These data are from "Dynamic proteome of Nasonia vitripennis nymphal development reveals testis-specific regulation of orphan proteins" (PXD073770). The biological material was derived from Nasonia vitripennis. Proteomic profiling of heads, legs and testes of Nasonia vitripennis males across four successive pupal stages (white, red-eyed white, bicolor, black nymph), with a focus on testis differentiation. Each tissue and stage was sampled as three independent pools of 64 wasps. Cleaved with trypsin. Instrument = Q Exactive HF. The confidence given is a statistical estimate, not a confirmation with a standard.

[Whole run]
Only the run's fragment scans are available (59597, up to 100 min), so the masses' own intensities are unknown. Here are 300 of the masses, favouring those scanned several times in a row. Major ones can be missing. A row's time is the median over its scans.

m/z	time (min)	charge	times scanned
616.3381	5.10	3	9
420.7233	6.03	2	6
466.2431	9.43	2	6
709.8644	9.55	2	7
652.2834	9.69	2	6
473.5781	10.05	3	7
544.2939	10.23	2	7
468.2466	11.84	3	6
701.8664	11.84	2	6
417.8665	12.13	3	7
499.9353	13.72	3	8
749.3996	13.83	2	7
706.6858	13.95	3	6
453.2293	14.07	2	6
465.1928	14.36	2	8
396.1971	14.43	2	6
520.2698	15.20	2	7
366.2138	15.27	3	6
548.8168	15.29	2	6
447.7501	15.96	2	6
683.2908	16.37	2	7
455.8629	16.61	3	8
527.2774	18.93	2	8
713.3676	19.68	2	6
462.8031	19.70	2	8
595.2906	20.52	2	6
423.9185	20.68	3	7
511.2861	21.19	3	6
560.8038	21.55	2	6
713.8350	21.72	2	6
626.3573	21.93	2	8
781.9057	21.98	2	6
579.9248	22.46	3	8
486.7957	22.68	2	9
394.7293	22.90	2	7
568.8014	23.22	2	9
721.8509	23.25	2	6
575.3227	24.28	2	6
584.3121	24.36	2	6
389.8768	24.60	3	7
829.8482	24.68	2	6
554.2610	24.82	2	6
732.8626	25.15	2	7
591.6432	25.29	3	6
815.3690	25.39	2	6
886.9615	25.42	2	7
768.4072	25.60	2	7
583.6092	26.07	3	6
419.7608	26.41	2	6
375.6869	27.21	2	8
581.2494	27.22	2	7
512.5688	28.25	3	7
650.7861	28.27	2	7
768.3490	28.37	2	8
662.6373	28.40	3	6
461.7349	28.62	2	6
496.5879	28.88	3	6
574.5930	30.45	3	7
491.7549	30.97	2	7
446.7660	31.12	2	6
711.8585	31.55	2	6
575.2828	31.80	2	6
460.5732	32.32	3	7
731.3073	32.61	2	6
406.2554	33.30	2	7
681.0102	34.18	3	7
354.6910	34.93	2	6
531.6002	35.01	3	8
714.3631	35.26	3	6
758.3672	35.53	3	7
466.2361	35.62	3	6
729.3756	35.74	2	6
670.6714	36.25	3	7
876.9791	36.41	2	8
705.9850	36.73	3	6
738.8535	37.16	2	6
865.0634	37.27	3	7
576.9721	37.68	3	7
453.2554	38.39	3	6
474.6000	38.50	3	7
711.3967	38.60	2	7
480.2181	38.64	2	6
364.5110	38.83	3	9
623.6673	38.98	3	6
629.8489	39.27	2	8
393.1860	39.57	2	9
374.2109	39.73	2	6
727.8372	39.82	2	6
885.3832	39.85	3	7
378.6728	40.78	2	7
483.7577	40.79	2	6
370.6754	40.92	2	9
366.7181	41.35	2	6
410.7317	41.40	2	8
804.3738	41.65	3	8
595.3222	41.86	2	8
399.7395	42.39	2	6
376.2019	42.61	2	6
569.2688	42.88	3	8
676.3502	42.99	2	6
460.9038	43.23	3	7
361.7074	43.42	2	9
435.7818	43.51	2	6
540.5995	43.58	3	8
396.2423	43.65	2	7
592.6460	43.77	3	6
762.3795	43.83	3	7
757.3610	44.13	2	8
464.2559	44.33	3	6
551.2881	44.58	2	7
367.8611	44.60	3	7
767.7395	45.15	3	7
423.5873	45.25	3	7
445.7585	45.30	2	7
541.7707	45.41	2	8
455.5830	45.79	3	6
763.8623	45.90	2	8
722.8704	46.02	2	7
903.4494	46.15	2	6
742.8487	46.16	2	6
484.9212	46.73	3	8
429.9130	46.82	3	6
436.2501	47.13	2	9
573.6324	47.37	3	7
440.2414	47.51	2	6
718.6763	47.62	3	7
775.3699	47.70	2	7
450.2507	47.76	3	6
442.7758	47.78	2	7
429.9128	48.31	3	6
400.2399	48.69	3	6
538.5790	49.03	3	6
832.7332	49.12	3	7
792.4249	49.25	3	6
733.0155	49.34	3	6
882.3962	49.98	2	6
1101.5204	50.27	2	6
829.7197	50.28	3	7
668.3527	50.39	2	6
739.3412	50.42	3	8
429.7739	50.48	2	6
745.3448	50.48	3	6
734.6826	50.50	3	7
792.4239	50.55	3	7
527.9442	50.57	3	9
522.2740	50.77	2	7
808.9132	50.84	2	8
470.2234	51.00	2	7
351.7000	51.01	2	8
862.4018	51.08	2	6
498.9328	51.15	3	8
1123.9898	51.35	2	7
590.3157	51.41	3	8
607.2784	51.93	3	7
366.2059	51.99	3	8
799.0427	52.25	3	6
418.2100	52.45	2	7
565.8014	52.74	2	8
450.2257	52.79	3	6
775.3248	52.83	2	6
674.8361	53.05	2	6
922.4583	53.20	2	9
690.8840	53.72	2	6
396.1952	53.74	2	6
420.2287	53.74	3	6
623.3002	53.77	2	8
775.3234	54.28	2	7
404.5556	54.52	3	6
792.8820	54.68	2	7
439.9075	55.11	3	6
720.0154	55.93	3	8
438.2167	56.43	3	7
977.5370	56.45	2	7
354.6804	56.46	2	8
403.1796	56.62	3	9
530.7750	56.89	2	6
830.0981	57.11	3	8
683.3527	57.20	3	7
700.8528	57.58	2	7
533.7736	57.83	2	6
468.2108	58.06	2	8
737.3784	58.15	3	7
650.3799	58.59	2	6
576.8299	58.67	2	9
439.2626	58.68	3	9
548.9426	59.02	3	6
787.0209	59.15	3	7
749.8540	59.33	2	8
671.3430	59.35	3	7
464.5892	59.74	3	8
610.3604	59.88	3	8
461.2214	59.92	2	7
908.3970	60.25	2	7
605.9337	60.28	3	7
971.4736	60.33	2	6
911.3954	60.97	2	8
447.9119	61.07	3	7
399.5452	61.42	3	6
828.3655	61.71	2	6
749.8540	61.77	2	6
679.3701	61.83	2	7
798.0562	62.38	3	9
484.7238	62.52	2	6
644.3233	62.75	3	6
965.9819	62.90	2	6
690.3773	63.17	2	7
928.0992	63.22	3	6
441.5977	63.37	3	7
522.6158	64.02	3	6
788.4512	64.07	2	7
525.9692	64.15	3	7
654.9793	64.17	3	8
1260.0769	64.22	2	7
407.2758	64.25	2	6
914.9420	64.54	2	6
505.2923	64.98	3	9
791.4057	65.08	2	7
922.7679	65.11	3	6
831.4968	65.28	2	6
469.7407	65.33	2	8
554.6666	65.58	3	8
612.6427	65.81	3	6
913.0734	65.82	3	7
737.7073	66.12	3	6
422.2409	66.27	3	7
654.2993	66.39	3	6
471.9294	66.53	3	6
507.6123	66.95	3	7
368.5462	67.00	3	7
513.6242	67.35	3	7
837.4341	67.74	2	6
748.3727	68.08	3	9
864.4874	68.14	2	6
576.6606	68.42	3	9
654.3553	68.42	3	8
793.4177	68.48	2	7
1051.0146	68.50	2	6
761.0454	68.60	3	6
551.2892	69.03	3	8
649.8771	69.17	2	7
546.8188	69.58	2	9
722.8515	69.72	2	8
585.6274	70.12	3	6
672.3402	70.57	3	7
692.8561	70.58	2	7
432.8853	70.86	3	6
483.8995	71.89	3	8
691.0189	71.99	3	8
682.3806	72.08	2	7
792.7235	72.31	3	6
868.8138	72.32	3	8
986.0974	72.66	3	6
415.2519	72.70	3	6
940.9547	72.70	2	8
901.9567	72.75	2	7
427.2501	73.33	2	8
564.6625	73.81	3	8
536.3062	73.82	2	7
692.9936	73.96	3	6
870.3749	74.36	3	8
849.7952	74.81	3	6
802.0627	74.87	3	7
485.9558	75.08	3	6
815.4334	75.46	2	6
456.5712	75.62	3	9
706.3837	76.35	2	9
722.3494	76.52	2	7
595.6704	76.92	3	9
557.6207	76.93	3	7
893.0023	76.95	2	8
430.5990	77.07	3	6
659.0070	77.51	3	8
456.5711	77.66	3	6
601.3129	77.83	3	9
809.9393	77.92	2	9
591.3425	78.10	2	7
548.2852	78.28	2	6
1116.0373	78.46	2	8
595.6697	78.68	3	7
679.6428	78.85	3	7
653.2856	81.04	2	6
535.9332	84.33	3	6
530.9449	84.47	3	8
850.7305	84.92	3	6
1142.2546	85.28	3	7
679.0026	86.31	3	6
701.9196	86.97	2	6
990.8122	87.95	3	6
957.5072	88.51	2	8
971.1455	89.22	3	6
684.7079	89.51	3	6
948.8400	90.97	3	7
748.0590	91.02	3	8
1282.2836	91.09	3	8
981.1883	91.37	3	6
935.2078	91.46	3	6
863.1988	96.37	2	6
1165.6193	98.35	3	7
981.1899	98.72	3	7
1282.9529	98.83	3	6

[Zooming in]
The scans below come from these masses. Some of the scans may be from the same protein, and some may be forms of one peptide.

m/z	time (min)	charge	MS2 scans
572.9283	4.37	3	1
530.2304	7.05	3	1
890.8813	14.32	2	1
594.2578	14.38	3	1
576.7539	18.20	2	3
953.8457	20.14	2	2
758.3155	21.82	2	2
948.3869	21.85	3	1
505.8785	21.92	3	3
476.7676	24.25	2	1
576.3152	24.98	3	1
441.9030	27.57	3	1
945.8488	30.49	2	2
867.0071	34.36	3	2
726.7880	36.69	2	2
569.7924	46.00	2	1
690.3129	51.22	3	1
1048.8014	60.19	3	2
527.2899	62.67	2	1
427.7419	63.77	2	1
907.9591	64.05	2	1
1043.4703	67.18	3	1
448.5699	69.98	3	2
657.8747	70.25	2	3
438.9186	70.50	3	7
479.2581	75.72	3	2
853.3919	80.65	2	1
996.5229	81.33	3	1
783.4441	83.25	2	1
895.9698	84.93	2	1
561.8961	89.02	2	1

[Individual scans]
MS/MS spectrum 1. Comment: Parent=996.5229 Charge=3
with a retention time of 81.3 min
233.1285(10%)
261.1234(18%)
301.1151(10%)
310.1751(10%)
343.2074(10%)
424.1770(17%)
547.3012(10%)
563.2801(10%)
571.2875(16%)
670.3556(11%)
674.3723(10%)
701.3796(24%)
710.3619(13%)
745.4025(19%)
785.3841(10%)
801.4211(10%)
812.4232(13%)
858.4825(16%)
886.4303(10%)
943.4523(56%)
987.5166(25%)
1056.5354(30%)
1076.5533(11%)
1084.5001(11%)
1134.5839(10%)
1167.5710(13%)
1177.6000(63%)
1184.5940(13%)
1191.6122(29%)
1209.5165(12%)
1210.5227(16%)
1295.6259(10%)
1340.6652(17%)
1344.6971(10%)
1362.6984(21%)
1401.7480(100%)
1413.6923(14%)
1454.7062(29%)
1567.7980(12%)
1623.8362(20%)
Peptide matches:
#1 KNNFAGILTTNTSPLTQQLGTDVFNYK at M+2 [almost certain]
From: Ebony (100679908, A0A7M7GEG5)
Annotation:
310.18 → y2
571.29 → y4
670.36 → y5
745.40 → b7
785.38 → y6
812.42 → y14^2+
858.48 → b8
886.43 → y7
943.45 → y8
1056.54 → y9
1167.57 → y10-NH3
1184.59 → y10
1295.63 → y11-NH3
1344.70 → b13-H2O
1362.70 → b13
1413.69 → y12
1623.84 → y14

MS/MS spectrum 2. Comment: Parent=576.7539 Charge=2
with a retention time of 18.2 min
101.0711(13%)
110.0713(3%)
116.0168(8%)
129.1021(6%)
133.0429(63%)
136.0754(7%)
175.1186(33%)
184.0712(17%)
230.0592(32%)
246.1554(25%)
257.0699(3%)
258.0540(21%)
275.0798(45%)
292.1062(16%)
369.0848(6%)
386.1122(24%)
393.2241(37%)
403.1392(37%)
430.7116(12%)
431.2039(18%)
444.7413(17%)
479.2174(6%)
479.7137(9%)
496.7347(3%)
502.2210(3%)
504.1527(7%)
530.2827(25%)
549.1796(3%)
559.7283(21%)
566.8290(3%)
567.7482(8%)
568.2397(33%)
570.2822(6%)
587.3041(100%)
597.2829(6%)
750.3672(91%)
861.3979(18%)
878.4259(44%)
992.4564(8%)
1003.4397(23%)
Peptide matches:
#1 C(+57.02)NQYGHFAR [almost certain]
From: CCHC-type domain-containing protein (100114151, K7IM87)
Annotation:
101.07 → imm Q
110.07 → imm H
133.04 → a1
136.08 → imm Y
175.12 → y1
246.16 → y2
257.07 → b2-H2O
258.05 → b2-NH3
275.08 → b2
386.11 → b3-NH3
393.22 → y3
403.14 → b3
431.20 → y7-NH3^2+
496.73 → y8^2+
530.28 → y4
549.18 → b4-NH3
567.75 → parent-H2O^2+
568.24 → parent-NH3^2+
570.28 → y5-NH3
587.30 → y5
750.37 → y6
861.40 → y7-NH3
878.43 → y7

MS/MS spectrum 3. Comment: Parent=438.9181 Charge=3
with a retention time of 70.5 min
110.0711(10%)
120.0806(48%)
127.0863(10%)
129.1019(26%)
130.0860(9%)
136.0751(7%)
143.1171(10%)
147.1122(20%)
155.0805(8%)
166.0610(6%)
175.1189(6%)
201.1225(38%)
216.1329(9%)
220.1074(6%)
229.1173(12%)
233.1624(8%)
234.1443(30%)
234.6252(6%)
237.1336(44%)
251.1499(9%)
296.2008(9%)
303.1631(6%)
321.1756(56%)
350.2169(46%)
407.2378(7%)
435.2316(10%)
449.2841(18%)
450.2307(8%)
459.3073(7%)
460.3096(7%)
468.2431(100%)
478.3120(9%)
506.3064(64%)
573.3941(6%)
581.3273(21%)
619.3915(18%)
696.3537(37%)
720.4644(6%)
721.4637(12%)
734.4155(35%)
Peptide matches:
#1 VHLVGIDIFSSK [almost certain]
From: Eukaryotic translation initiation factor 5A (100115070, K7IUS7)
Annotation:
110.07 → imm H
120.08 → imm F
129.10 → y1-H2O
130.09 → y1-NH3
147.11 → y1
201.12 → ID-CO internal
216.13 → y2-H2O
229.12 → ID internal
234.14 → y2
234.63 → y4^2+
237.13 → b2
251.15 → HL internal
303.16 → y3-H2O
321.18 → y3
350.22 → b3
407.24 → HLVG internal
449.28 → b4
450.23 → y4-H2O
468.24 → y4
478.31 → a5
506.31 → b5
581.33 → y5
619.39 → b6
696.35 → y6
734.42 → b7

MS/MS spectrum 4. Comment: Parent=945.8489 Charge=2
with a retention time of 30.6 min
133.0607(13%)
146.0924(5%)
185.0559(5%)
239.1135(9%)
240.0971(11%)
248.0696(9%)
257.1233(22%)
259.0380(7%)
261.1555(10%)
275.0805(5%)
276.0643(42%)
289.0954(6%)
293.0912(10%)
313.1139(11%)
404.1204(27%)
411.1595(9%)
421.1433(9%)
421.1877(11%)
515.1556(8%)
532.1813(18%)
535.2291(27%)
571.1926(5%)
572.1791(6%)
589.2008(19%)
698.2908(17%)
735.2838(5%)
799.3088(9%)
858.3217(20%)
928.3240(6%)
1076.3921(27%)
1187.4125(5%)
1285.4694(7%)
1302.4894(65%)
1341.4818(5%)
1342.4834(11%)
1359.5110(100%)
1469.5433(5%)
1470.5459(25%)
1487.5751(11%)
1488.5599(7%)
Peptide matches:
#1 DC(+57.02)QQGPEMSC(+57.02)YNC(+57.02)NK [almost certain]
From: CCHC-type domain-containing protein (100114151, K7IM87)
Annotation:
248.07 → a2
257.12 → QQ internal
261.16 → y2
275.08 → NC(+57.02) internal
276.06 → b2
289.10 → C(+57.02)Q internal
404.12 → b3
421.19 → y3
515.16 → b4-NH3
532.18 → b4
535.23 → y4
571.19 → b5-H2O
572.18 → b5-NH3
589.20 → b5
698.29 → y5
735.28 → y12-H2O^2+
799.31 → y13-H2O^2+
858.32 → y6
928.32 → b8-H2O
1076.39 → y8
1285.47 → y10-NH3
1302.49 → y10
1342.48 → y11-NH3
1359.51 → y11
1470.55 → y12-NH3
1487.58 → y12

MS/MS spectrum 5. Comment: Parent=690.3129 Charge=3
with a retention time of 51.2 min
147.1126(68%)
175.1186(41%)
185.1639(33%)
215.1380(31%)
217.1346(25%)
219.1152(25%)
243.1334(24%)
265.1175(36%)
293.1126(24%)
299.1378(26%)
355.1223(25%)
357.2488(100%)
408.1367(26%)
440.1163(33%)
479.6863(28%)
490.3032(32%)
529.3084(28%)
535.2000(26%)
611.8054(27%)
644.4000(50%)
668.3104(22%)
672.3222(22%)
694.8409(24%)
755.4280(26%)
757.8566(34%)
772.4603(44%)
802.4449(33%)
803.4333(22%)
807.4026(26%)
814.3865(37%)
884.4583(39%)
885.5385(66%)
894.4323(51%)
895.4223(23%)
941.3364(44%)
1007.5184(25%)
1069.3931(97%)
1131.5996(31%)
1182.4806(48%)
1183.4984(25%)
Peptide matches:
#1 YEDIC(+57.02)PSTHNM(+15.99)DVPFVK at M+1 [about even]
From: Eukaryotic translation initiation factor 5A (100115070, K7IUS7), if the peptide is right
Annotation:
147.11 → y1
265.12 → a2
293.11 → b2
408.14 → b3
490.30 → y4

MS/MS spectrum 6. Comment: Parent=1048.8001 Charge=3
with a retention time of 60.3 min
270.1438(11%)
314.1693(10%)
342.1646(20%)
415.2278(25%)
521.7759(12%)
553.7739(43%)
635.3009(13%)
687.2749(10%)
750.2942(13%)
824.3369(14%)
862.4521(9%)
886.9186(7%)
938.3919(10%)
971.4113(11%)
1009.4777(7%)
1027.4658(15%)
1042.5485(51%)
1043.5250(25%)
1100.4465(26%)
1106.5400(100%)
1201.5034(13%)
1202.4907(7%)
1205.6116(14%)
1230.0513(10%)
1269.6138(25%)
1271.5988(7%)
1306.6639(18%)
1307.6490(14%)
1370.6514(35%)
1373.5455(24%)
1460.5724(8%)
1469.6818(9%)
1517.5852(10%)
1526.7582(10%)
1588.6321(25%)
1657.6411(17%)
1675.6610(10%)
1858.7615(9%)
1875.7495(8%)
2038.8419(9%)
Peptide matches:
#1 (+42.01)-ADIEDTHFETGDSGASVTYPM(+15.99)QC(+57.02)SALRK [almost certain]
From: Eukaryotic translation initiation factor 5A (100115070, K7IUS7)
Annotation:
314.17 → a3
342.16 → b3
521.78 → y9-CH4SO^2+
553.77 → y9^2+
635.30 → y10^2+
687.27 → b6
750.29 → b14-H2O^2+
824.34 → b7
862.45 → y7
938.39 → b18^2+
971.41 → b8
1009.48 → y8
1027.47 → parent-CH4SO^3+
1100.45 → b9
1106.54 → y9
1201.50 → b10
1205.61 → y10-CH4SO
1269.61 → y10
1370.65 → y11
1373.55 → b12
1460.57 → b13
1517.59 → b14
1588.63 → b15
1657.64 → b16-H2O
1675.66 → b16
2038.84 → b19

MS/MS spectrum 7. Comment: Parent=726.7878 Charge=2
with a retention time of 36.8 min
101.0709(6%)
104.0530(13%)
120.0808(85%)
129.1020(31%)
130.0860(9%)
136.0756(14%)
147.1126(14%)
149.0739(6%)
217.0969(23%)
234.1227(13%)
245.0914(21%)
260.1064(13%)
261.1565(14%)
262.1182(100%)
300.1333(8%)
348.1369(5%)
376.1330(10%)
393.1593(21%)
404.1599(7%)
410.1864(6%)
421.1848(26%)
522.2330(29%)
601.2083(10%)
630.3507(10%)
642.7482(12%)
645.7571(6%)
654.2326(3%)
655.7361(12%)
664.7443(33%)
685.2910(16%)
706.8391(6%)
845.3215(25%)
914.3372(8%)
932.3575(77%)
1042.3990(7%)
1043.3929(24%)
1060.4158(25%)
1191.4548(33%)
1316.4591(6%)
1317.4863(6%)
Peptide matches:
#1 FNMQSC(+57.02)YTC(+57.02)NK [almost certain]
From: CCHC-type domain-containing protein (100114151, K7IM87)
Annotation:
101.07 → imm Q
104.05 → imm M
120.08 → imm F
129.10 → y1-H2O
130.09 → y1-NH3
136.08 → imm Y
147.11 → y1
234.12 → a2
245.09 → b2-NH3
260.11 → MQ internal
261.16 → y2
262.12 → b2
376.13 → b3-NH3
393.16 → b3
404.16 → y3-NH3
421.18 → y3
522.23 → y4
685.29 → y5
845.32 → y6
932.36 → y7
1042.40 → y8-H2O
1043.39 → y8-NH3
1060.42 → y8
1191.45 → y9

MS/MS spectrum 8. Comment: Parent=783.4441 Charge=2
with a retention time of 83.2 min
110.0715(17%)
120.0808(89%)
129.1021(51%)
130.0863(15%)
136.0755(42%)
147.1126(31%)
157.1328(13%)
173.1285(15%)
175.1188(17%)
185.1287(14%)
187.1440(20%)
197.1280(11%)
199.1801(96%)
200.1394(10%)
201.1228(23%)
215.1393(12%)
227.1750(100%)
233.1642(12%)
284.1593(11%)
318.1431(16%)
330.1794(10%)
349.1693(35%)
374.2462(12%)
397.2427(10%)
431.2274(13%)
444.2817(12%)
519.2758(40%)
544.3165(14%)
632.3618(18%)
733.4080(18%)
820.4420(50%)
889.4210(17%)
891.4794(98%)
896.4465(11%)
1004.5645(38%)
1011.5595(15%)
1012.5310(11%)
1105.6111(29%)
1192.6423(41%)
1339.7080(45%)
Peptide matches:
#1 ILFSTIASTIGISDK [almost certain]
From: Ebony (100679908, A0A7M7GEG5)
Annotation:
120.08 → imm F
129.10 → y1-H2O
130.09 → y1-NH3
147.11 → y1
157.13 → IA-CO internal
173.13 → IS-CO internal
185.13 → IA internal
187.14 → TI-CO internal
197.13 → TI-H2O internal
199.18 → a2
201.12 → IS internal
215.14 → TI internal
227.18 → b2
349.17 → y3
374.25 → b3
519.28 → y5
544.32 → b5-H2O
632.36 → y6
733.41 → y7
820.44 → y8
891.48 → y9
1004.56 → y10
1105.61 → y11
1192.64 → y12
1339.71 → y13

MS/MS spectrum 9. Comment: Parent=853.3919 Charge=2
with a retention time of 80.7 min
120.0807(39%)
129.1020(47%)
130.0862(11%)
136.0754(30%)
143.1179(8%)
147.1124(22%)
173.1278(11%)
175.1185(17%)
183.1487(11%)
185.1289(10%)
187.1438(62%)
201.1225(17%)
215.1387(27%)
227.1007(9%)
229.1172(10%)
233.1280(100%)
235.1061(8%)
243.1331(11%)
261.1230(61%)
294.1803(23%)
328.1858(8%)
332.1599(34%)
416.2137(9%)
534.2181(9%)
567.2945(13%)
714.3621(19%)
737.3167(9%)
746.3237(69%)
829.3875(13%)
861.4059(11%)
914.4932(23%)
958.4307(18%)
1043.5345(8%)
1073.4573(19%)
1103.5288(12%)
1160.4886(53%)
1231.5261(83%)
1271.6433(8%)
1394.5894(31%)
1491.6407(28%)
Peptide matches:
#1 TLPYASDEDFC(+57.02)IFK [almost certain]
From: Ebony (100679908, A0A7M7GEG5)
Annotation:
120.08 → imm F
129.10 → y1-H2O
130.09 → y1-NH3
136.08 → imm Y
147.11 → y1
187.14 → a2
215.14 → b2
233.13 → PY-CO internal
235.11 → YA internal
261.12 → PY internal
294.18 → y2
332.16 → PYA internal
534.22 → PYASD internal
567.29 → y4
714.36 → y5
737.32 → y12-H2O^2+
746.32 → y12^2+
829.39 → y6
958.43 → y7
1073.46 → y8
1160.49 → y9
1231.53 → y10
1394.59 → y11
1491.64 → y12

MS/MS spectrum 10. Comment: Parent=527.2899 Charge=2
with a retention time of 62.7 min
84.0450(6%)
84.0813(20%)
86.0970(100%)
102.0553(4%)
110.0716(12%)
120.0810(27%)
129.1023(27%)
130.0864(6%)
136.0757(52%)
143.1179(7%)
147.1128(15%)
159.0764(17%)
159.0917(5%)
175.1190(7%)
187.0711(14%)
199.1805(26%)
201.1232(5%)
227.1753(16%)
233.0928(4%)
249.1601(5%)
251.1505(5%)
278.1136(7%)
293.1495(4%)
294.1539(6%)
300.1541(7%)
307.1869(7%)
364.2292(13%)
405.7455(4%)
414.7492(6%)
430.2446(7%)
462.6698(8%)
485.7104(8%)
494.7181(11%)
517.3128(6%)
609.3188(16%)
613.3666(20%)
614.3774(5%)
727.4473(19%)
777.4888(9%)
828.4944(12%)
Peptide matches: unknown

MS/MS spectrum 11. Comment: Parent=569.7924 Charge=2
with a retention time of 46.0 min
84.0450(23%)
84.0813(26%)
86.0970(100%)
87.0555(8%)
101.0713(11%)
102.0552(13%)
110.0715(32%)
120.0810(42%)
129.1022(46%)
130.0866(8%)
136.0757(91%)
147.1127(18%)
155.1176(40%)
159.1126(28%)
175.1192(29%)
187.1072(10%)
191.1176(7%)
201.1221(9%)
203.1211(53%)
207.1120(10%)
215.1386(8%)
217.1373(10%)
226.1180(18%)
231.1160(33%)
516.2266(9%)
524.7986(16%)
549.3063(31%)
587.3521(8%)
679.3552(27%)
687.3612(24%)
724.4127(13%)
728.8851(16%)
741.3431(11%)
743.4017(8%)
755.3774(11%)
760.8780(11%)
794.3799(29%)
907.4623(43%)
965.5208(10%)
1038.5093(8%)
Peptide matches:
#1 VMLDYQVNR at M+1 [almost certain]
From: Ebony (100679908, A0A7M7GEG5)
Annotation:
84.05 → imm Q-NH3
86.10 → imm L/I
87.06 → imm N
101.07 → imm Q
136.08 → imm Y
175.12 → y1
203.12 → a2
231.12 → b2
679.36 → y5
794.38 → y6
907.46 → y7
1038.51 → y8

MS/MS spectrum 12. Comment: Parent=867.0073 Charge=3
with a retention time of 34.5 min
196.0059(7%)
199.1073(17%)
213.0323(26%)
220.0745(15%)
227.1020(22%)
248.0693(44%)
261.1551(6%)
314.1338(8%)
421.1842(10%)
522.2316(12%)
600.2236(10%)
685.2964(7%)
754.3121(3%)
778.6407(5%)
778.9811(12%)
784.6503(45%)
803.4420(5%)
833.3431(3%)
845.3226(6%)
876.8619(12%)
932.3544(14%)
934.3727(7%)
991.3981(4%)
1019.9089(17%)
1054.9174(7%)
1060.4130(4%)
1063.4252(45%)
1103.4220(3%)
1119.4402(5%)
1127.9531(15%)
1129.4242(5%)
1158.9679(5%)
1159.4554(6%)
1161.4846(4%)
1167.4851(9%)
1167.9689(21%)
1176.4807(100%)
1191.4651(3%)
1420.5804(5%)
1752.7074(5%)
Relative to scan 7, the neutral mass is about 1146.44 Da heavier. Recurring here: scan 7's y2, y3, y4, y5, y6, y7, y8 and y9.
Peptide matches:
#1 SC(+57.02)PESGNDSGRFNMQSC(+57.02)YTC(+57.02)NK [almost certain]
From: CCHC-type domain-containing protein (100114151, K7IM87)
Annotation:
199.11 → PE-CO internal
220.07 → a2
227.10 → PE internal
248.07 → b2
261.16 → y2
314.13 → PES internal
421.18 → y3
522.23 → y4
600.22 → PESGND internal
685.30 → y5
784.65 → y20^3+
833.34 → y13^2+
845.32 → y6
876.86 → y14^2+
932.35 → y7
934.37 → y15^2+
991.40 → y16^2+
1019.91 → y17^2+
1054.92 → y18-NH3^2+
1060.41 → y8
1063.43 → y18^2+
1119.44 → y19-NH3^2+
1127.95 → y19^2+
1129.42 → b11-H2O
1167.97 → y20-NH3^2+
1176.48 → y20^2+
1191.47 → y9
1752.71 → y14

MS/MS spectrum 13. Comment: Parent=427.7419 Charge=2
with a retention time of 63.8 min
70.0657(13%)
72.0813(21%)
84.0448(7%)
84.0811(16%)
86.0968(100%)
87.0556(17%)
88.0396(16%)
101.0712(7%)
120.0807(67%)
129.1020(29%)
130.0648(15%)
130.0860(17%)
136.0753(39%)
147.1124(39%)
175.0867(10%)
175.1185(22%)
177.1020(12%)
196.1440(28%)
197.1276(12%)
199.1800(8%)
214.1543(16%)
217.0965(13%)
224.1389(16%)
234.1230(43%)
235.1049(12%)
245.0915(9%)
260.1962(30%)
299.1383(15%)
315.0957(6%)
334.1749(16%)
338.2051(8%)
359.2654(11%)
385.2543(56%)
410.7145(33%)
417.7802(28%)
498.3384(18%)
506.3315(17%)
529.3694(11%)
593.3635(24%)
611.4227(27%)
Peptide matches:
#1 NFSFVLK [almost certain]
From: Ebony (100679908, A0A7M7GEG5)
Annotation:
72.08 → imm V
84.08 → imm K-NH3
86.10 → imm L/I
87.06 → a1
120.08 → imm F
129.10 → y1-H2O
130.09 → y1-NH3
147.11 → y1
217.10 → FS-H2O internal
234.12 → a2
235.10 → FS internal
245.09 → b2-NH3
260.20 → y2
334.17 → SFV internal
359.27 → y3
506.33 → y4
593.36 → y5

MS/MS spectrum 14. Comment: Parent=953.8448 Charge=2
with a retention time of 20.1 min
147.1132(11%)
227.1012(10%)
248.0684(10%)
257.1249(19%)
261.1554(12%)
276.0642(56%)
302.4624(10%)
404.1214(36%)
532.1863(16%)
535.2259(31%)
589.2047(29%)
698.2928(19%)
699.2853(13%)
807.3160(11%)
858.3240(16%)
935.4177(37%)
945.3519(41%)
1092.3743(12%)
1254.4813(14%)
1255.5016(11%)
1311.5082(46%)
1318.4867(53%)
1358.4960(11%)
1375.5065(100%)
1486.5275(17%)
Compared with scan 4, the neutral mass is about 15.99 Da heavier. Shared peaks include that scan's b2, b3, b4, b5, y2, y4, y5 and y6. Moved by the same mass: scan 4's y8 to 1092.37, y10 to 1318.49, y11 to 1375.51.
Peptide matches:
#1 DC(+57.02)QQGPEM(+15.99)SC(+57.02)YNC(+57.02)NK [almost certain]
From: CCHC-type domain-containing protein (100114151, K7IM87)
Annotation:
147.11 → y1
227.10 → PE internal
248.07 → a2
257.12 → QQ internal
261.16 → y2
276.06 → b2
404.12 → b3
532.19 → b4
535.23 → y4
589.20 → b5
698.29 → y5
807.32 → y13-H2O^2+
858.32 → y6
945.35 → y7
1092.37 → y8
1254.48 → y10-CH4SO
1311.51 → y11-CH4SO
1318.49 → y10
1358.50 → y11-NH3
1375.51 → y11
1486.53 → b12

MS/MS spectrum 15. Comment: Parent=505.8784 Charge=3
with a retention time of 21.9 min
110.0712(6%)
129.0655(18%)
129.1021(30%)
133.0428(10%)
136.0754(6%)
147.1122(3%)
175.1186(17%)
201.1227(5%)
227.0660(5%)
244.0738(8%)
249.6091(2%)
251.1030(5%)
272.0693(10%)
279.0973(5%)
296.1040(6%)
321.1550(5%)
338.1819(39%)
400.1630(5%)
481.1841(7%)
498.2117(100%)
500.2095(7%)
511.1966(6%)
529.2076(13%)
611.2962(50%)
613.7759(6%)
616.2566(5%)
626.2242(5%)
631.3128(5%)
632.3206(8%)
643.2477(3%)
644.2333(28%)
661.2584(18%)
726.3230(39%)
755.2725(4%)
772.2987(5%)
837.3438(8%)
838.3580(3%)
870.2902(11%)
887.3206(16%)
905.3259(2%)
Peptide matches:
#1 EC(+57.02)KEDQDLC(+57.02)YR [almost certain]
From: CCHC-type domain-containing protein (100114151, K7IM87)
Annotation:
133.04 → imm C(cam)
136.08 → imm Y
175.12 → y1
249.61 → y3^2+
272.07 → b2-H2O
321.16 → y2-NH3
338.18 → y2
400.16 → b3-H2O
481.18 → y3-NH3
498.21 → y3
529.21 → b4-H2O
611.30 → y4
613.78 → y9^2+
644.23 → b5-H2O
726.32 → y5
772.30 → b6-H2O
887.32 → b7-H2O
905.33 → b7

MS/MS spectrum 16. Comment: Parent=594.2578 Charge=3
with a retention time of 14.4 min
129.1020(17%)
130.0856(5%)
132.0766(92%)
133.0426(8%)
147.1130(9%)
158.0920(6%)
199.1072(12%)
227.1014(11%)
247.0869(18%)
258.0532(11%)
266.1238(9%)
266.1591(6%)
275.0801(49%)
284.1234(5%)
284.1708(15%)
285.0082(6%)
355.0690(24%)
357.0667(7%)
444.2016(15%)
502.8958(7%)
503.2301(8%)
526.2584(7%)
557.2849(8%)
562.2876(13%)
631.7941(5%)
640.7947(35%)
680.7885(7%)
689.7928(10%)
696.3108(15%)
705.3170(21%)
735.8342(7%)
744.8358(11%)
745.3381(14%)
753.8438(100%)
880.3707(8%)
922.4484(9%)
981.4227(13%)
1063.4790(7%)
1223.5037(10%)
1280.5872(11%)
Peptide matches:
#1 NC(+57.02)PEGGGKTC(+57.02)YIC(+57.02)HK [almost certain]
From: CCHC-type domain-containing protein (100114151, K7IM87)
Annotation:
129.10 → y1-H2O
130.09 → y1-NH3
133.04 → imm C(cam)
147.11 → y1
199.11 → PE-CO internal
227.10 → PE internal
247.09 → a2
258.05 → b2-NH3
266.16 → y2-H2O
275.08 → b2
284.12 → PEG internal
284.17 → y2
444.20 → y3
502.90 → y13^3+
503.23 → y13^3+ iso1
526.26 → PEGGGK internal
557.28 → y4
631.79 → y11-H2O^2+
640.79 → y11^2+
696.31 → y12-H2O^2+
705.32 → y12^2+
744.84 → y13-H2O^2+
745.34 → y13-H2O^2+ iso1
753.84 → y13^2+
880.37 → y6
981.42 → y7
1280.59 → y11

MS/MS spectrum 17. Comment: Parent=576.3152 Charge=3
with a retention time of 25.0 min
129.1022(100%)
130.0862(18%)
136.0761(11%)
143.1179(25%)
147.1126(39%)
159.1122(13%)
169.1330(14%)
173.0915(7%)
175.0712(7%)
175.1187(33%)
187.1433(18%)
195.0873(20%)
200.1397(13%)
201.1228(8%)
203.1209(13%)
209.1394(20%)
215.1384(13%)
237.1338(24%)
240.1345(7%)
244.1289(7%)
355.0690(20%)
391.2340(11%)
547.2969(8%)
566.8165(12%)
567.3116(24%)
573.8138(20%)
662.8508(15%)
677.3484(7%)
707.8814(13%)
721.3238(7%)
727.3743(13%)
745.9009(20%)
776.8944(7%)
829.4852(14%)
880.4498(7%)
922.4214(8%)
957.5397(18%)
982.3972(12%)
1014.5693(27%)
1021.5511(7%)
Peptide matches:
#1 HVTKDPERFTAALNK [more likely than not]
From: Ebony (100679908, A0A7M7GEG5), if the peptide is right
Annotation:
129.10 → y1-H2O
130.09 → y1-NH3
147.11 → y1
209.14 → a2
237.13 → b2
244.13 → y2-NH3
573.81 → y10^2+
677.35 → b12^2+
745.90 → y13^2+

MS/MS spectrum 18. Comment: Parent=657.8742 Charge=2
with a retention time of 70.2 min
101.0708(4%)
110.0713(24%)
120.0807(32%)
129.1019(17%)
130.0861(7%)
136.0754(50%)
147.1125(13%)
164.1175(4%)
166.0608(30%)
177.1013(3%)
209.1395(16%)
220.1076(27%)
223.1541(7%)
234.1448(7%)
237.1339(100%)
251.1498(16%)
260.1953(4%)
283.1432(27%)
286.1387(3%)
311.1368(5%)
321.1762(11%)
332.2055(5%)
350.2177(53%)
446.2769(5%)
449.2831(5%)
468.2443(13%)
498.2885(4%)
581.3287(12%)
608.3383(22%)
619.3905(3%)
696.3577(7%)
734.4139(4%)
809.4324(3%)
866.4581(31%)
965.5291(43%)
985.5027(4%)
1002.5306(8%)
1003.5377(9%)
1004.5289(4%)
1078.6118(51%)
The same neutral mass as scan 3, in a different charge state and at about the same time. Recurring here: that scan's b6, b7, y1, y2, y3, y4, y5 and y6.
Peptide matches:
#1 VHLVGIDIFSSK [almost certain]
From: Eukaryotic translation initiation factor 5A (100115070, K7IUS7)
Annotation:
110.07 → imm H
120.08 → imm F
129.10 → y1-H2O
130.09 → y1-NH3
147.11 → y1
209.14 → a2
223.15 → HL-CO internal
234.14 → y2
237.13 → b2
251.15 → HL internal
286.14 → GID internal
321.18 → y3
332.21 → b3-H2O
350.22 → b3
449.28 → b4
468.24 → y4
581.33 → y5
608.34 → y11^2+
619.39 → b6
696.36 → y6
734.41 → b7
809.43 → y7
866.46 → y8
965.53 → y9
1078.61 → y10

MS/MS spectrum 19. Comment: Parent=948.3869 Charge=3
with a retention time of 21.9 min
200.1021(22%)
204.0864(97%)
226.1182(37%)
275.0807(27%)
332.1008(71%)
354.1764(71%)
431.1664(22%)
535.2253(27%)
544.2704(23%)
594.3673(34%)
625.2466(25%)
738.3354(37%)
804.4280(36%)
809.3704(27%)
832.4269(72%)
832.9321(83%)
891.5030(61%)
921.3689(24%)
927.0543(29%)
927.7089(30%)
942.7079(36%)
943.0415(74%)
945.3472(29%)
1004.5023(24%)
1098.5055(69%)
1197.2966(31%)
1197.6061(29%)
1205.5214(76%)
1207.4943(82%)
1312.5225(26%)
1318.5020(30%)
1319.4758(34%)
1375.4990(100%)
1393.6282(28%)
Against scan 14, the neutral mass is about 936.46 Da heavier. Recurring here: scan 14's y4, y7, y10 and y11.
Peptide matches:
#1 C(+57.02)NGVGHIAKDC(+57.02)QQGPEM(+15.99)SC(+57.02)YNC(+57.02)NK [highly likely]
From: CCHC-type domain-containing protein (100114151, K7IM87)
Annotation:
275.08 → b2
332.10 → b3
431.17 → b4
535.23 → y4
625.25 → b6
738.34 → b7
809.37 → b8
927.05 → parent-CH4SO^3+
942.71 → parent-NH3^3+
943.04 → parent-NH3^3+ iso1
945.35 → y7
1318.50 → y10
1375.50 → y11

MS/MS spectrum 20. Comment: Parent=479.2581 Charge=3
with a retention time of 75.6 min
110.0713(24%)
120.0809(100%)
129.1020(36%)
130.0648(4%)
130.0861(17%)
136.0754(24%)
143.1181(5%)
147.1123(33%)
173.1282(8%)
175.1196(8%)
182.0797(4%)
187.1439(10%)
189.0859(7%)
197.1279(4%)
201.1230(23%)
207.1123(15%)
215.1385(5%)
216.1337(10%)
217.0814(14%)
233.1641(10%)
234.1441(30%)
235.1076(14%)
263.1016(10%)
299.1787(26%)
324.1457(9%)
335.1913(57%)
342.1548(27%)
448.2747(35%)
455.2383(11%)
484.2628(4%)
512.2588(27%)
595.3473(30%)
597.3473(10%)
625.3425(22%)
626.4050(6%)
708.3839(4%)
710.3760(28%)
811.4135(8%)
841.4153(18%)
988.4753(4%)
Peptide matches:
#1 GFHIGITDFITSK [almost certain]
From: Ebony (100679908, A0A7M7GEG5)
Annotation:
110.07 → imm H
120.08 → imm F
129.10 → y1-H2O
130.09 → y1-NH3
147.11 → y1
187.14 → IT-CO internal
189.09 → TS internal
197.13 → IT-H2O internal
215.14 → IT internal
216.13 → y2-H2O
217.08 → TD internal
234.14 → y2
235.11 → DF-CO internal
263.10 → DF internal
324.15 → b3-H2O
335.19 → y3
342.15 → b3
448.27 → y4
455.24 → b4
484.26 → a5
512.26 → b5
595.35 → y5
597.35 → a6
625.34 → b6
708.38 → b7-H2O
710.38 → y6
811.41 → y7
841.42 → b8

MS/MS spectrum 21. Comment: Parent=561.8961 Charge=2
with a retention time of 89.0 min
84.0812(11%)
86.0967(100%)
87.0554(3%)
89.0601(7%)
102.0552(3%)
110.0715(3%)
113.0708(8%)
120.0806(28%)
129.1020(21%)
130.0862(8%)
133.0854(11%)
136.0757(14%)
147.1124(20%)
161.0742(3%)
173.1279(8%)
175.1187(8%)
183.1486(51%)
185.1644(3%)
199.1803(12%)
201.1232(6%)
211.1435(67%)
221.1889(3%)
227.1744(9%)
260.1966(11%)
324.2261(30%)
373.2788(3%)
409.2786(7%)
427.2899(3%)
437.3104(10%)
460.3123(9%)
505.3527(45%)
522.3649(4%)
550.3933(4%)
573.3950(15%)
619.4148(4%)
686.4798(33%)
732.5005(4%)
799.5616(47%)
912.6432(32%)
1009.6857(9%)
Peptide matches:
#1 LPLILLSILK [almost certain]
From: Ebony (100679908, A0A7M7GEG5)
Annotation:
84.08 → imm K-NH3
86.10 → imm L/I
129.10 → y1-H2O
130.09 → y1-NH3
147.11 → y1
173.13 → LS-CO internal
183.15 → a2
199.18 → LI-CO internal
201.12 → LS internal
211.14 → b2
227.17 → LI internal
260.20 → y2
324.23 → b3
373.28 → y3
427.29 → ILLS internal
437.31 → b4
460.31 → y4
505.35 → y9^2+
550.39 → b5
573.40 → y5
686.48 → y6
732.50 → b7-H2O
799.56 → y7
912.64 → y8

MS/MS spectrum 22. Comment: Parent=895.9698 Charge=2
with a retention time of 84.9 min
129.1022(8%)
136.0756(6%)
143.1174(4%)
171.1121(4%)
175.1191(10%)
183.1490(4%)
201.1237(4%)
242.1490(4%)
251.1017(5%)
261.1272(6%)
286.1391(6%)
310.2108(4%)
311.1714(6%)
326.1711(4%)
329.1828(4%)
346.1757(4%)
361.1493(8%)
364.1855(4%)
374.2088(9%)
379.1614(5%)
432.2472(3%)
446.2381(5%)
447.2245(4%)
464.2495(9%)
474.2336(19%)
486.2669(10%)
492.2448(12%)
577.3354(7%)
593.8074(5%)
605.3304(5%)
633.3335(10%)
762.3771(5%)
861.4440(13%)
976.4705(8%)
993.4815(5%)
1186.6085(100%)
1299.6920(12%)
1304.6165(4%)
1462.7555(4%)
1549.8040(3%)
Peptide matches:
#1 AGISYLPIDVEFPVDR [almost certain]
From: Ebony (100679908, A0A7M7GEG5)
Annotation:
136.08 → imm Y
143.12 → GI-CO internal
171.11 → GI internal
175.12 → y1
201.12 → IS internal
242.15 → b3
251.10 → SY internal
311.17 → b4-H2O
326.17 → PID internal
329.18 → b4
346.18 → ISY-H2O internal
364.19 → ISY internal
374.21 → YLP internal
464.25 → a5
474.23 → b5-H2O
486.27 → y4
492.24 → b5
577.34 → a6
593.81 → y10^2+
605.33 → b6
633.33 → y5
762.38 → y6
861.44 → y7
976.47 → y8
1186.61 → y10
1299.69 → y11
1462.76 → y12

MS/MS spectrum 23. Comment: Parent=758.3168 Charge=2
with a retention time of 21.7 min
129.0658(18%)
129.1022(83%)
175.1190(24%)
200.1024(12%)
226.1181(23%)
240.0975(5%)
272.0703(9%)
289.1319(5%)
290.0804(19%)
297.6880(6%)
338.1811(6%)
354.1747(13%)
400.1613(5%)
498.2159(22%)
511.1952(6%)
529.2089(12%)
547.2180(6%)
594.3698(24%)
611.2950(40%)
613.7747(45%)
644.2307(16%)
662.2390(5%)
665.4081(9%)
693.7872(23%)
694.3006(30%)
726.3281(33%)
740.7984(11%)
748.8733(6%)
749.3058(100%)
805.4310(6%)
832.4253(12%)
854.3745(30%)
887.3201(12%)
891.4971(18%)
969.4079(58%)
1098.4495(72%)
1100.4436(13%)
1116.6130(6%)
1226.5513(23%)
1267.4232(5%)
Same neutral mass as scan 15, in a different charge state and at about the same time. Shared peaks include scan 15's y1, y2, y3, y4, y5 and y9^2+.
Peptide matches:
#1 EC(+57.02)KEDQDLC(+57.02)YR [almost certain]
From: CCHC-type domain-containing protein (100114151, K7IM87)
Annotation:
175.12 → y1
272.07 → b2-H2O
289.13 → C(+57.02)K internal
290.08 → b2
338.18 → y2
400.16 → b3-H2O
498.22 → y3
529.21 → b4-H2O
547.22 → b4
611.30 → y4
613.77 → y9^2+
644.23 → b5-H2O
662.24 → b5
693.79 → y10^2+
726.33 → y5
749.31 → parent-H2O^2+
854.37 → y6
887.32 → b7-H2O
969.41 → y7
1098.45 → y8
1226.55 → y9

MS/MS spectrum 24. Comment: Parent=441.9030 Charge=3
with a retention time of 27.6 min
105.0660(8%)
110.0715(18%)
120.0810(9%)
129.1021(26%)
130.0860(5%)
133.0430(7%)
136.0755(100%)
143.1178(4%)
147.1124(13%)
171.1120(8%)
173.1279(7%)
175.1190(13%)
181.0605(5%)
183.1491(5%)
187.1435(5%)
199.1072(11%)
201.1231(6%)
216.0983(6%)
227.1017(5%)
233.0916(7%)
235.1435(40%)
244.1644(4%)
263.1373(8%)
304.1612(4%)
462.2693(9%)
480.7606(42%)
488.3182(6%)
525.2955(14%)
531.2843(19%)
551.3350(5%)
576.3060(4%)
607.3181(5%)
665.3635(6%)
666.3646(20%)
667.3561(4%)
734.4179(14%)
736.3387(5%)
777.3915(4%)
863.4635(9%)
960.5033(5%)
Peptide matches:
#1 YVTPEGSKPFAK [almost certain]
From: Ebony (100679908, A0A7M7GEG5)
Annotation:
120.08 → imm F
129.10 → y1-H2O
130.09 → y1-NH3
136.08 → imm Y
147.11 → y1
171.11 → TP-CO internal
199.11 → TP internal
201.12 → y2-NH3
227.10 → PE internal
235.14 → a2
263.14 → b2
462.27 → y4
480.76 → y9^2+
531.28 → y10^2+
734.42 → y7
863.46 → y8
960.50 → y9

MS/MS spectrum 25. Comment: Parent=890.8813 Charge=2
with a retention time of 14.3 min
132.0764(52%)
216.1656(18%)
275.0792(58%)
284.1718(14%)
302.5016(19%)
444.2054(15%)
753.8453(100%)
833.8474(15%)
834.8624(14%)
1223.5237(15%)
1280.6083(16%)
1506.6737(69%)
Same neutral mass as scan 16, at another charge and at about the same time. Recurring here: that scan's b2, y2, y3, y11 and y13^2+.
Peptide matches:
#1 NC(+57.02)PEGGGKTC(+57.02)YIC(+57.02)HK [highly likely]
From: CCHC-type domain-containing protein (100114151, K7IM87)
Annotation:
275.08 → b2
284.17 → y2
444.21 → y3
753.85 → y13^2+
833.85 → y14^2+
1280.61 → y11
1506.67 → y13

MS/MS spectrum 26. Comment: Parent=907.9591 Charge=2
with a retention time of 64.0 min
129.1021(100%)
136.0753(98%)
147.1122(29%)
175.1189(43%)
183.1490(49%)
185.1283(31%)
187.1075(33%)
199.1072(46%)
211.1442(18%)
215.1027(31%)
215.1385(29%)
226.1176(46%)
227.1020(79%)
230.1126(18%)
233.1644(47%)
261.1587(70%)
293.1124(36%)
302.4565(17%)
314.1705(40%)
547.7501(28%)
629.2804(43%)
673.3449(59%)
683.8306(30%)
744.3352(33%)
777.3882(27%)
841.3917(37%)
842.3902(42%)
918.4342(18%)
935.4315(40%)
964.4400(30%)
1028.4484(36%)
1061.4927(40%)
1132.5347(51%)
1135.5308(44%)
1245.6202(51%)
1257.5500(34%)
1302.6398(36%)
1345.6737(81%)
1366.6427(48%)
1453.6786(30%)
Peptide matches: not identified

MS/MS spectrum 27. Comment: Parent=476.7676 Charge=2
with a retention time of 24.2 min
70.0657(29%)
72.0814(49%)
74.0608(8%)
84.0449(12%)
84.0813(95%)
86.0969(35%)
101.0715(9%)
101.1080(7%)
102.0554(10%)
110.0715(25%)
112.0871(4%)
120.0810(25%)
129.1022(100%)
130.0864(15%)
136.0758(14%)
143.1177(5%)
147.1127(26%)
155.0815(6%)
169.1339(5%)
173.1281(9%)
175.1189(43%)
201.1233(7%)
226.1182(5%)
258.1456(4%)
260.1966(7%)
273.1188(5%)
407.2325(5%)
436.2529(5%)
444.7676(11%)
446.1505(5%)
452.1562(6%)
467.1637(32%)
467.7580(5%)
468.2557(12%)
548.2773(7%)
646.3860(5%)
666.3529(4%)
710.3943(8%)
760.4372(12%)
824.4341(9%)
Peptide matches:
#1 KNGFVM(+15.99)LK [almost certain]
From: Eukaryotic translation initiation factor 5A (100115070, K7IUS7)
Annotation:
72.08 → imm V
84.08 → imm K-NH3
86.10 → imm L/I
101.11 → a1
120.08 → imm F
129.10 → y1-H2O
130.09 → y1-NH3
147.11 → y1
226.12 → b2-NH3
260.20 → y2
407.23 → y3
444.77 → parent-CH4SO^2+
467.76 → parent-H2O^2+
468.26 → parent-NH3^2+
710.39 → y6
760.44 → y7-CH4SO
824.43 → y7

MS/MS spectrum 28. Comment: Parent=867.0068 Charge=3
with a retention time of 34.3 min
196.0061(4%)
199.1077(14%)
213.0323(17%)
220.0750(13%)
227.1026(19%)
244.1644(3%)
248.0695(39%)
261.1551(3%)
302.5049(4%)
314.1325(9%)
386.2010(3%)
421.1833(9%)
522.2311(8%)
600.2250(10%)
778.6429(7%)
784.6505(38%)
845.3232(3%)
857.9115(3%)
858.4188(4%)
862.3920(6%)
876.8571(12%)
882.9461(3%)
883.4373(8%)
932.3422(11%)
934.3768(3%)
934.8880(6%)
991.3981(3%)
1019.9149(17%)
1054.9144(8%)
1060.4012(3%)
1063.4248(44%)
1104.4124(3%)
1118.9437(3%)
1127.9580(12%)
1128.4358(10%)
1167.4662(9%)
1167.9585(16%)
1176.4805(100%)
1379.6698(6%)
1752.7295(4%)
Same precursor as scan 12 and at about the same time. The peaks in common include scan 12's y14^2+, y15^2+, y16^2+, y17^2+, y18^2+, y19^2+, y20^2+ and y20^3+.
Peptide matches:
#1 SC(+57.02)PESGNDSGRFNMQSC(+57.02)YTC(+57.02)NK [almost certain]
From: CCHC-type domain-containing protein (100114151, K7IM87)
Annotation:
199.11 → PE-CO internal
220.08 → a2
227.10 → PE internal
248.07 → b2
261.16 → y2
314.13 → PES internal
421.18 → y3
522.23 → y4
600.23 → PESGND internal
784.65 → y20^3+
845.32 → y6
876.86 → y14^2+
932.34 → y7
934.38 → y15^2+
991.40 → y16^2+
1019.91 → y17^2+
1054.91 → y18-NH3^2+
1060.40 → y8
1063.42 → y18^2+
1118.94 → y19-H2O^2+
1127.96 → y19^2+
1167.47 → y20-H2O^2+
1167.96 → y20-NH3^2+
1176.48 → y20^2+
1752.73 → y14

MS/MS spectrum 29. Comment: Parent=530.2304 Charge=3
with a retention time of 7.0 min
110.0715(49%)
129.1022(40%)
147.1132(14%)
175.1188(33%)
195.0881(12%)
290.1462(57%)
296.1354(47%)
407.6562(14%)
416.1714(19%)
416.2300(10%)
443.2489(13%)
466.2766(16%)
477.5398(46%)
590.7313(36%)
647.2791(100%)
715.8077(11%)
Peptide matches:
#1 TGHISREC(+57.02)DQDDR [highly likely]
From: CCHC-type domain-containing protein (100114151, K7IM87)
Annotation:
110.07 → imm H
175.12 → y1
195.09 → GH internal
290.15 → y2
296.14 → b3
477.54 → y11^3+
590.73 → y9^2+
647.28 → y10^2+
715.81 → y11^2+

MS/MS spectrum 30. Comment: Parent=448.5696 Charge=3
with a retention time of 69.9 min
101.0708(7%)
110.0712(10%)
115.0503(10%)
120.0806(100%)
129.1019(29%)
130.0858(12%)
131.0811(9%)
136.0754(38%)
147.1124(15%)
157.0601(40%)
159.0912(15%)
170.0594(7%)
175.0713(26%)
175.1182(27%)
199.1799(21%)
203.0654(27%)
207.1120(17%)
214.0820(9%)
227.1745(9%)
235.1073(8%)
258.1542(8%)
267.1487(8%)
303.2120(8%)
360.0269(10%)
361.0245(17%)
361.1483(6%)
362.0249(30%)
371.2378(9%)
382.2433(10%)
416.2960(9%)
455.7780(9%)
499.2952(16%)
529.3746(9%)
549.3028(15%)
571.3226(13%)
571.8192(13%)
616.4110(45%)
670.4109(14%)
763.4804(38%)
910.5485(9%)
Peptide matches:
#1 SDGSSFFSLLKR [almost certain]
From: Ebony (100679908, A0A7M7GEG5)
Annotation:
120.08 → imm F
175.07 → a2
175.12 → y1
199.18 → LL-CO internal
203.07 → b2
207.11 → SF-CO internal
227.17 → LL internal
235.11 → SF internal
303.21 → y2
382.24 → y6^2+
416.30 → y3
455.78 → y7^2+
499.30 → y8^2+
529.37 → y4
571.32 → y10^2+
571.82 → y10^2+ iso1
616.41 → y5
763.48 → y6
910.55 → y7

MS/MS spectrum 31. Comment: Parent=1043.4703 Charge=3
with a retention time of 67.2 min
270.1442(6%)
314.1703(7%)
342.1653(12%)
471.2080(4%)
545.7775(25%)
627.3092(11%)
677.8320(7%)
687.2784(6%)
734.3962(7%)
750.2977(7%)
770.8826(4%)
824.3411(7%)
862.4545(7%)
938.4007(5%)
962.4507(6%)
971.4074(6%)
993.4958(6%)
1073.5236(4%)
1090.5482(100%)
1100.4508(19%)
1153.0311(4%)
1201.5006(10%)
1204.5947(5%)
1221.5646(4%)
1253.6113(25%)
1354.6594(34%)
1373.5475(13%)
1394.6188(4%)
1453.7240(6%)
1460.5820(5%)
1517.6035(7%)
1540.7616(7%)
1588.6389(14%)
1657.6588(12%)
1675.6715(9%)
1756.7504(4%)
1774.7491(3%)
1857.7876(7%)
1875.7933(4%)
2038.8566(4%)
Relative to scan 6, this peptide measures about 15.99 Da lighter. Shared peaks include that scan's b12, b13, b14, b15, b16, b18^2+, b19 and y7. Shifted by that mass, divided by the ion's charge: that scan's y8 to 993.50, y9 to 1090.55, y9^2+ to 545.78, y10 to 1253.61, y10^2+ to 627.31.
Peptide matches:
#1 (+42.01)-ADIEDTHFETGDSGASVTYPMQC(+57.02)SALRK [almost certain]
From: Eukaryotic translation initiation factor 5A (100115070, K7IUS7)
Annotation:
314.17 → a3
342.17 → b3
471.21 → b4
545.78 → y9^2+
627.31 → y10^2+
677.83 → y11^2+
687.28 → b6
734.40 → y6
750.30 → b14-H2O^2+
770.88 → y13^2+
824.34 → b7
862.45 → y7
938.40 → b18^2+
971.41 → b8
993.50 → y8
1073.52 → y9-NH3
1090.55 → y9
1100.45 → b9
1153.03 → y21^2+
1201.50 → b10
1221.56 → y22^2+
1253.61 → y10
1354.66 → y11
1373.55 → b12
1453.72 → y12
1460.58 → b13
1517.60 → b14
1540.76 → y13
1588.64 → b15
1657.66 → b16-H2O
1675.67 → b16
1774.75 → b17
1857.79 → b18-H2O
1875.79 → b18
2038.86 → b19

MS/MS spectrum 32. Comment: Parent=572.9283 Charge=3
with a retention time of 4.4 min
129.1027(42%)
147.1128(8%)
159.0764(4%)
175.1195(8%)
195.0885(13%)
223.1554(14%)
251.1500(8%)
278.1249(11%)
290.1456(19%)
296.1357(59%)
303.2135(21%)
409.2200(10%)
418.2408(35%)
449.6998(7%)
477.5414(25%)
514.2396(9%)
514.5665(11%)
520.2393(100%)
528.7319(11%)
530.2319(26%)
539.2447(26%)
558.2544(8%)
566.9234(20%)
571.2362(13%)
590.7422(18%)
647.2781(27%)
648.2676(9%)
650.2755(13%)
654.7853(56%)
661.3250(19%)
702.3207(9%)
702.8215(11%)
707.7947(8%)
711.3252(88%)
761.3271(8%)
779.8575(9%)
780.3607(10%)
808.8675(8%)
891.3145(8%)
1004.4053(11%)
Compared with scan 29, the neutral mass is about 128.09 Da heavier. The peaks in common include that scan's b3. Shifted by that mass, divided by the ion's charge: scan 29's y1 to 303.21 (y2 here), y2 to 418.24 (y3 here), y9^2+ to 654.79 (y10^2+ here), y10^2+ to 711.33 (y11^2+ here), y11^2+ to 779.86 (y12^2+ here).
Peptide matches:
#1 TGHISREC(+57.02)DQDDRK [almost certain]
From: CCHC-type domain-containing protein (100114151, K7IM87)
Annotation:
129.10 → y1-H2O
147.11 → y1
159.08 → b2
195.09 → GH internal
223.16 → HI-CO internal
251.15 → HI internal
278.12 → b3-H2O
296.14 → b3
303.21 → y2
409.22 → b4
418.24 → y3
520.24 → y12^3+
528.73 → b9^2+
539.24 → y13^3+
566.92 → parent-H2O^3+
650.28 → b11^2+
654.79 → y10^2+
661.33 → y5
702.32 → y11-H2O^2+
702.82 → y11-NH3^2+
707.79 → b12^2+
711.33 → y11^2+
779.86 → y12^2+
780.36 → y12^2+ iso1

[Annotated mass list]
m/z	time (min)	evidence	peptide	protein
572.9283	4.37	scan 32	TGHISREC(+57.02)DQDDRK	CCHC-type domain-containing protein (K7IM87)
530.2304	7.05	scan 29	TGHISREC(+57.02)DQDDR	CCHC-type domain-containing protein (K7IM87)
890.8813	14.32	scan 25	NC(+57.02)PEGGGKTC(+57.02)YIC(+57.02)HK	CCHC-type domain-containing protein (K7IM87)
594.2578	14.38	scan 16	NC(+57.02)PEGGGKTC(+57.02)YIC(+57.02)HK	CCHC-type domain-containing protein (K7IM87)
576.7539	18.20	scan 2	C(+57.02)NQYGHFAR	CCHC-type domain-containing protein (K7IM87)
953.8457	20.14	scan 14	DC(+57.02)QQGPEM(+15.99)SC(+57.02)YNC(+57.02)NK	CCHC-type domain-containing protein (K7IM87)
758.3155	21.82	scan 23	EC(+57.02)KEDQDLC(+57.02)YR	CCHC-type domain-containing protein (K7IM87)
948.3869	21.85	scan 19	C(+57.02)NGVGHIAKDC(+57.02)QQGPEM(+15.99)SC(+57.02)YNC(+57.02)NK	CCHC-type domain-containing protein (K7IM87)
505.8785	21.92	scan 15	EC(+57.02)KEDQDLC(+57.02)YR	CCHC-type domain-containing protein (K7IM87)
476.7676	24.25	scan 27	KNGFVM(+15.99)LK	Eukaryotic translation initiation factor 5A (K7IUS7)
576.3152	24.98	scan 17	HVTKDPERFTAALNK (uncertain)	Ebony (A0A7M7GEG5), if the peptide is right
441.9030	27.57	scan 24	YVTPEGSKPFAK	Ebony (A0A7M7GEG5)
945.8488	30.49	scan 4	DC(+57.02)QQGPEMSC(+57.02)YNC(+57.02)NK	CCHC-type domain-containing protein (K7IM87)
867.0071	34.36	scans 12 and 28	SC(+57.02)PESGNDSGRFNMQSC(+57.02)YTC(+57.02)NK	CCHC-type domain-containing protein (K7IM87)
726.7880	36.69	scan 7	FNMQSC(+57.02)YTC(+57.02)NK	CCHC-type domain-containing protein (K7IM87)
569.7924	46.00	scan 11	VMLDYQVNR at M+1	Ebony (A0A7M7GEG5)
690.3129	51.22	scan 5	YEDIC(+57.02)PSTHNM(+15.99)DVPFVK at M+1 (only a guess)	Eukaryotic translation initiation factor 5A (K7IUS7), if the peptide is right
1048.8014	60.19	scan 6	(+42.01)-ADIEDTHFETGDSGASVTYPM(+15.99)QC(+57.02)SALRK	Eukaryotic translation initiation factor 5A (K7IUS7)
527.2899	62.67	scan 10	unlabelled	-
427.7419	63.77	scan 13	NFSFVLK	Ebony (A0A7M7GEG5)
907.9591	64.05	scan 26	unlabelled	-
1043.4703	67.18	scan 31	(+42.01)-ADIEDTHFETGDSGASVTYPMQC(+57.02)SALRK	Eukaryotic translation initiation factor 5A (K7IUS7)
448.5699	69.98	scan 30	SDGSSFFSLLKR	Ebony (A0A7M7GEG5)
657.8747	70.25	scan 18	VHLVGIDIFSSK	Eukaryotic translation initiation factor 5A (K7IUS7)
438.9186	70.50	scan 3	VHLVGIDIFSSK	Eukaryotic translation initiation factor 5A (K7IUS7)
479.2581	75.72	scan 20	GFHIGITDFITSK	Ebony (A0A7M7GEG5)
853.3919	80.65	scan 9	TLPYASDEDFC(+57.02)IFK	Ebony (A0A7M7GEG5)
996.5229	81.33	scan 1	KNNFAGILTTNTSPLTQQLGTDVFNYK at M+2	Ebony (A0A7M7GEG5)
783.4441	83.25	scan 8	ILFSTIASTIGISDK	Ebony (A0A7M7GEG5)
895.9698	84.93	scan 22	AGISYLPIDVEFPVDR	Ebony (A0A7M7GEG5)
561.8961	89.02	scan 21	LPLILLSILK	Ebony (A0A7M7GEG5)

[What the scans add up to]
- Scans 1, 8, 9, 11, 13, 20, 21, 22, 24 and 30: 10 peptides of Ebony (100679908, A0A7M7GEG5). These scans cover residues 18-29, 89-114, 202-215, 560-574, 604-616, 697-703 and 790-837 of its 855 residues. Scan 17 may belong here too.
- Scans 2, 4, 7, 12, 14, 15, 16, 19, 23, 25, 28, 29 and 32: 9 peptides of CCHC-type domain-containing protein (100114151, K7IM87). These scans cover residues 49-92, 99-120 and 127-155 of its 155 residues.
- Scans 3, 6, 18, 27 and 31: 3 peptides of Eukaryotic translation initiation factor 5A (100115070, K7IUS7). These scans cover residues 2-36 and 58-69 of its 160 residues. Scan 5 may belong here too.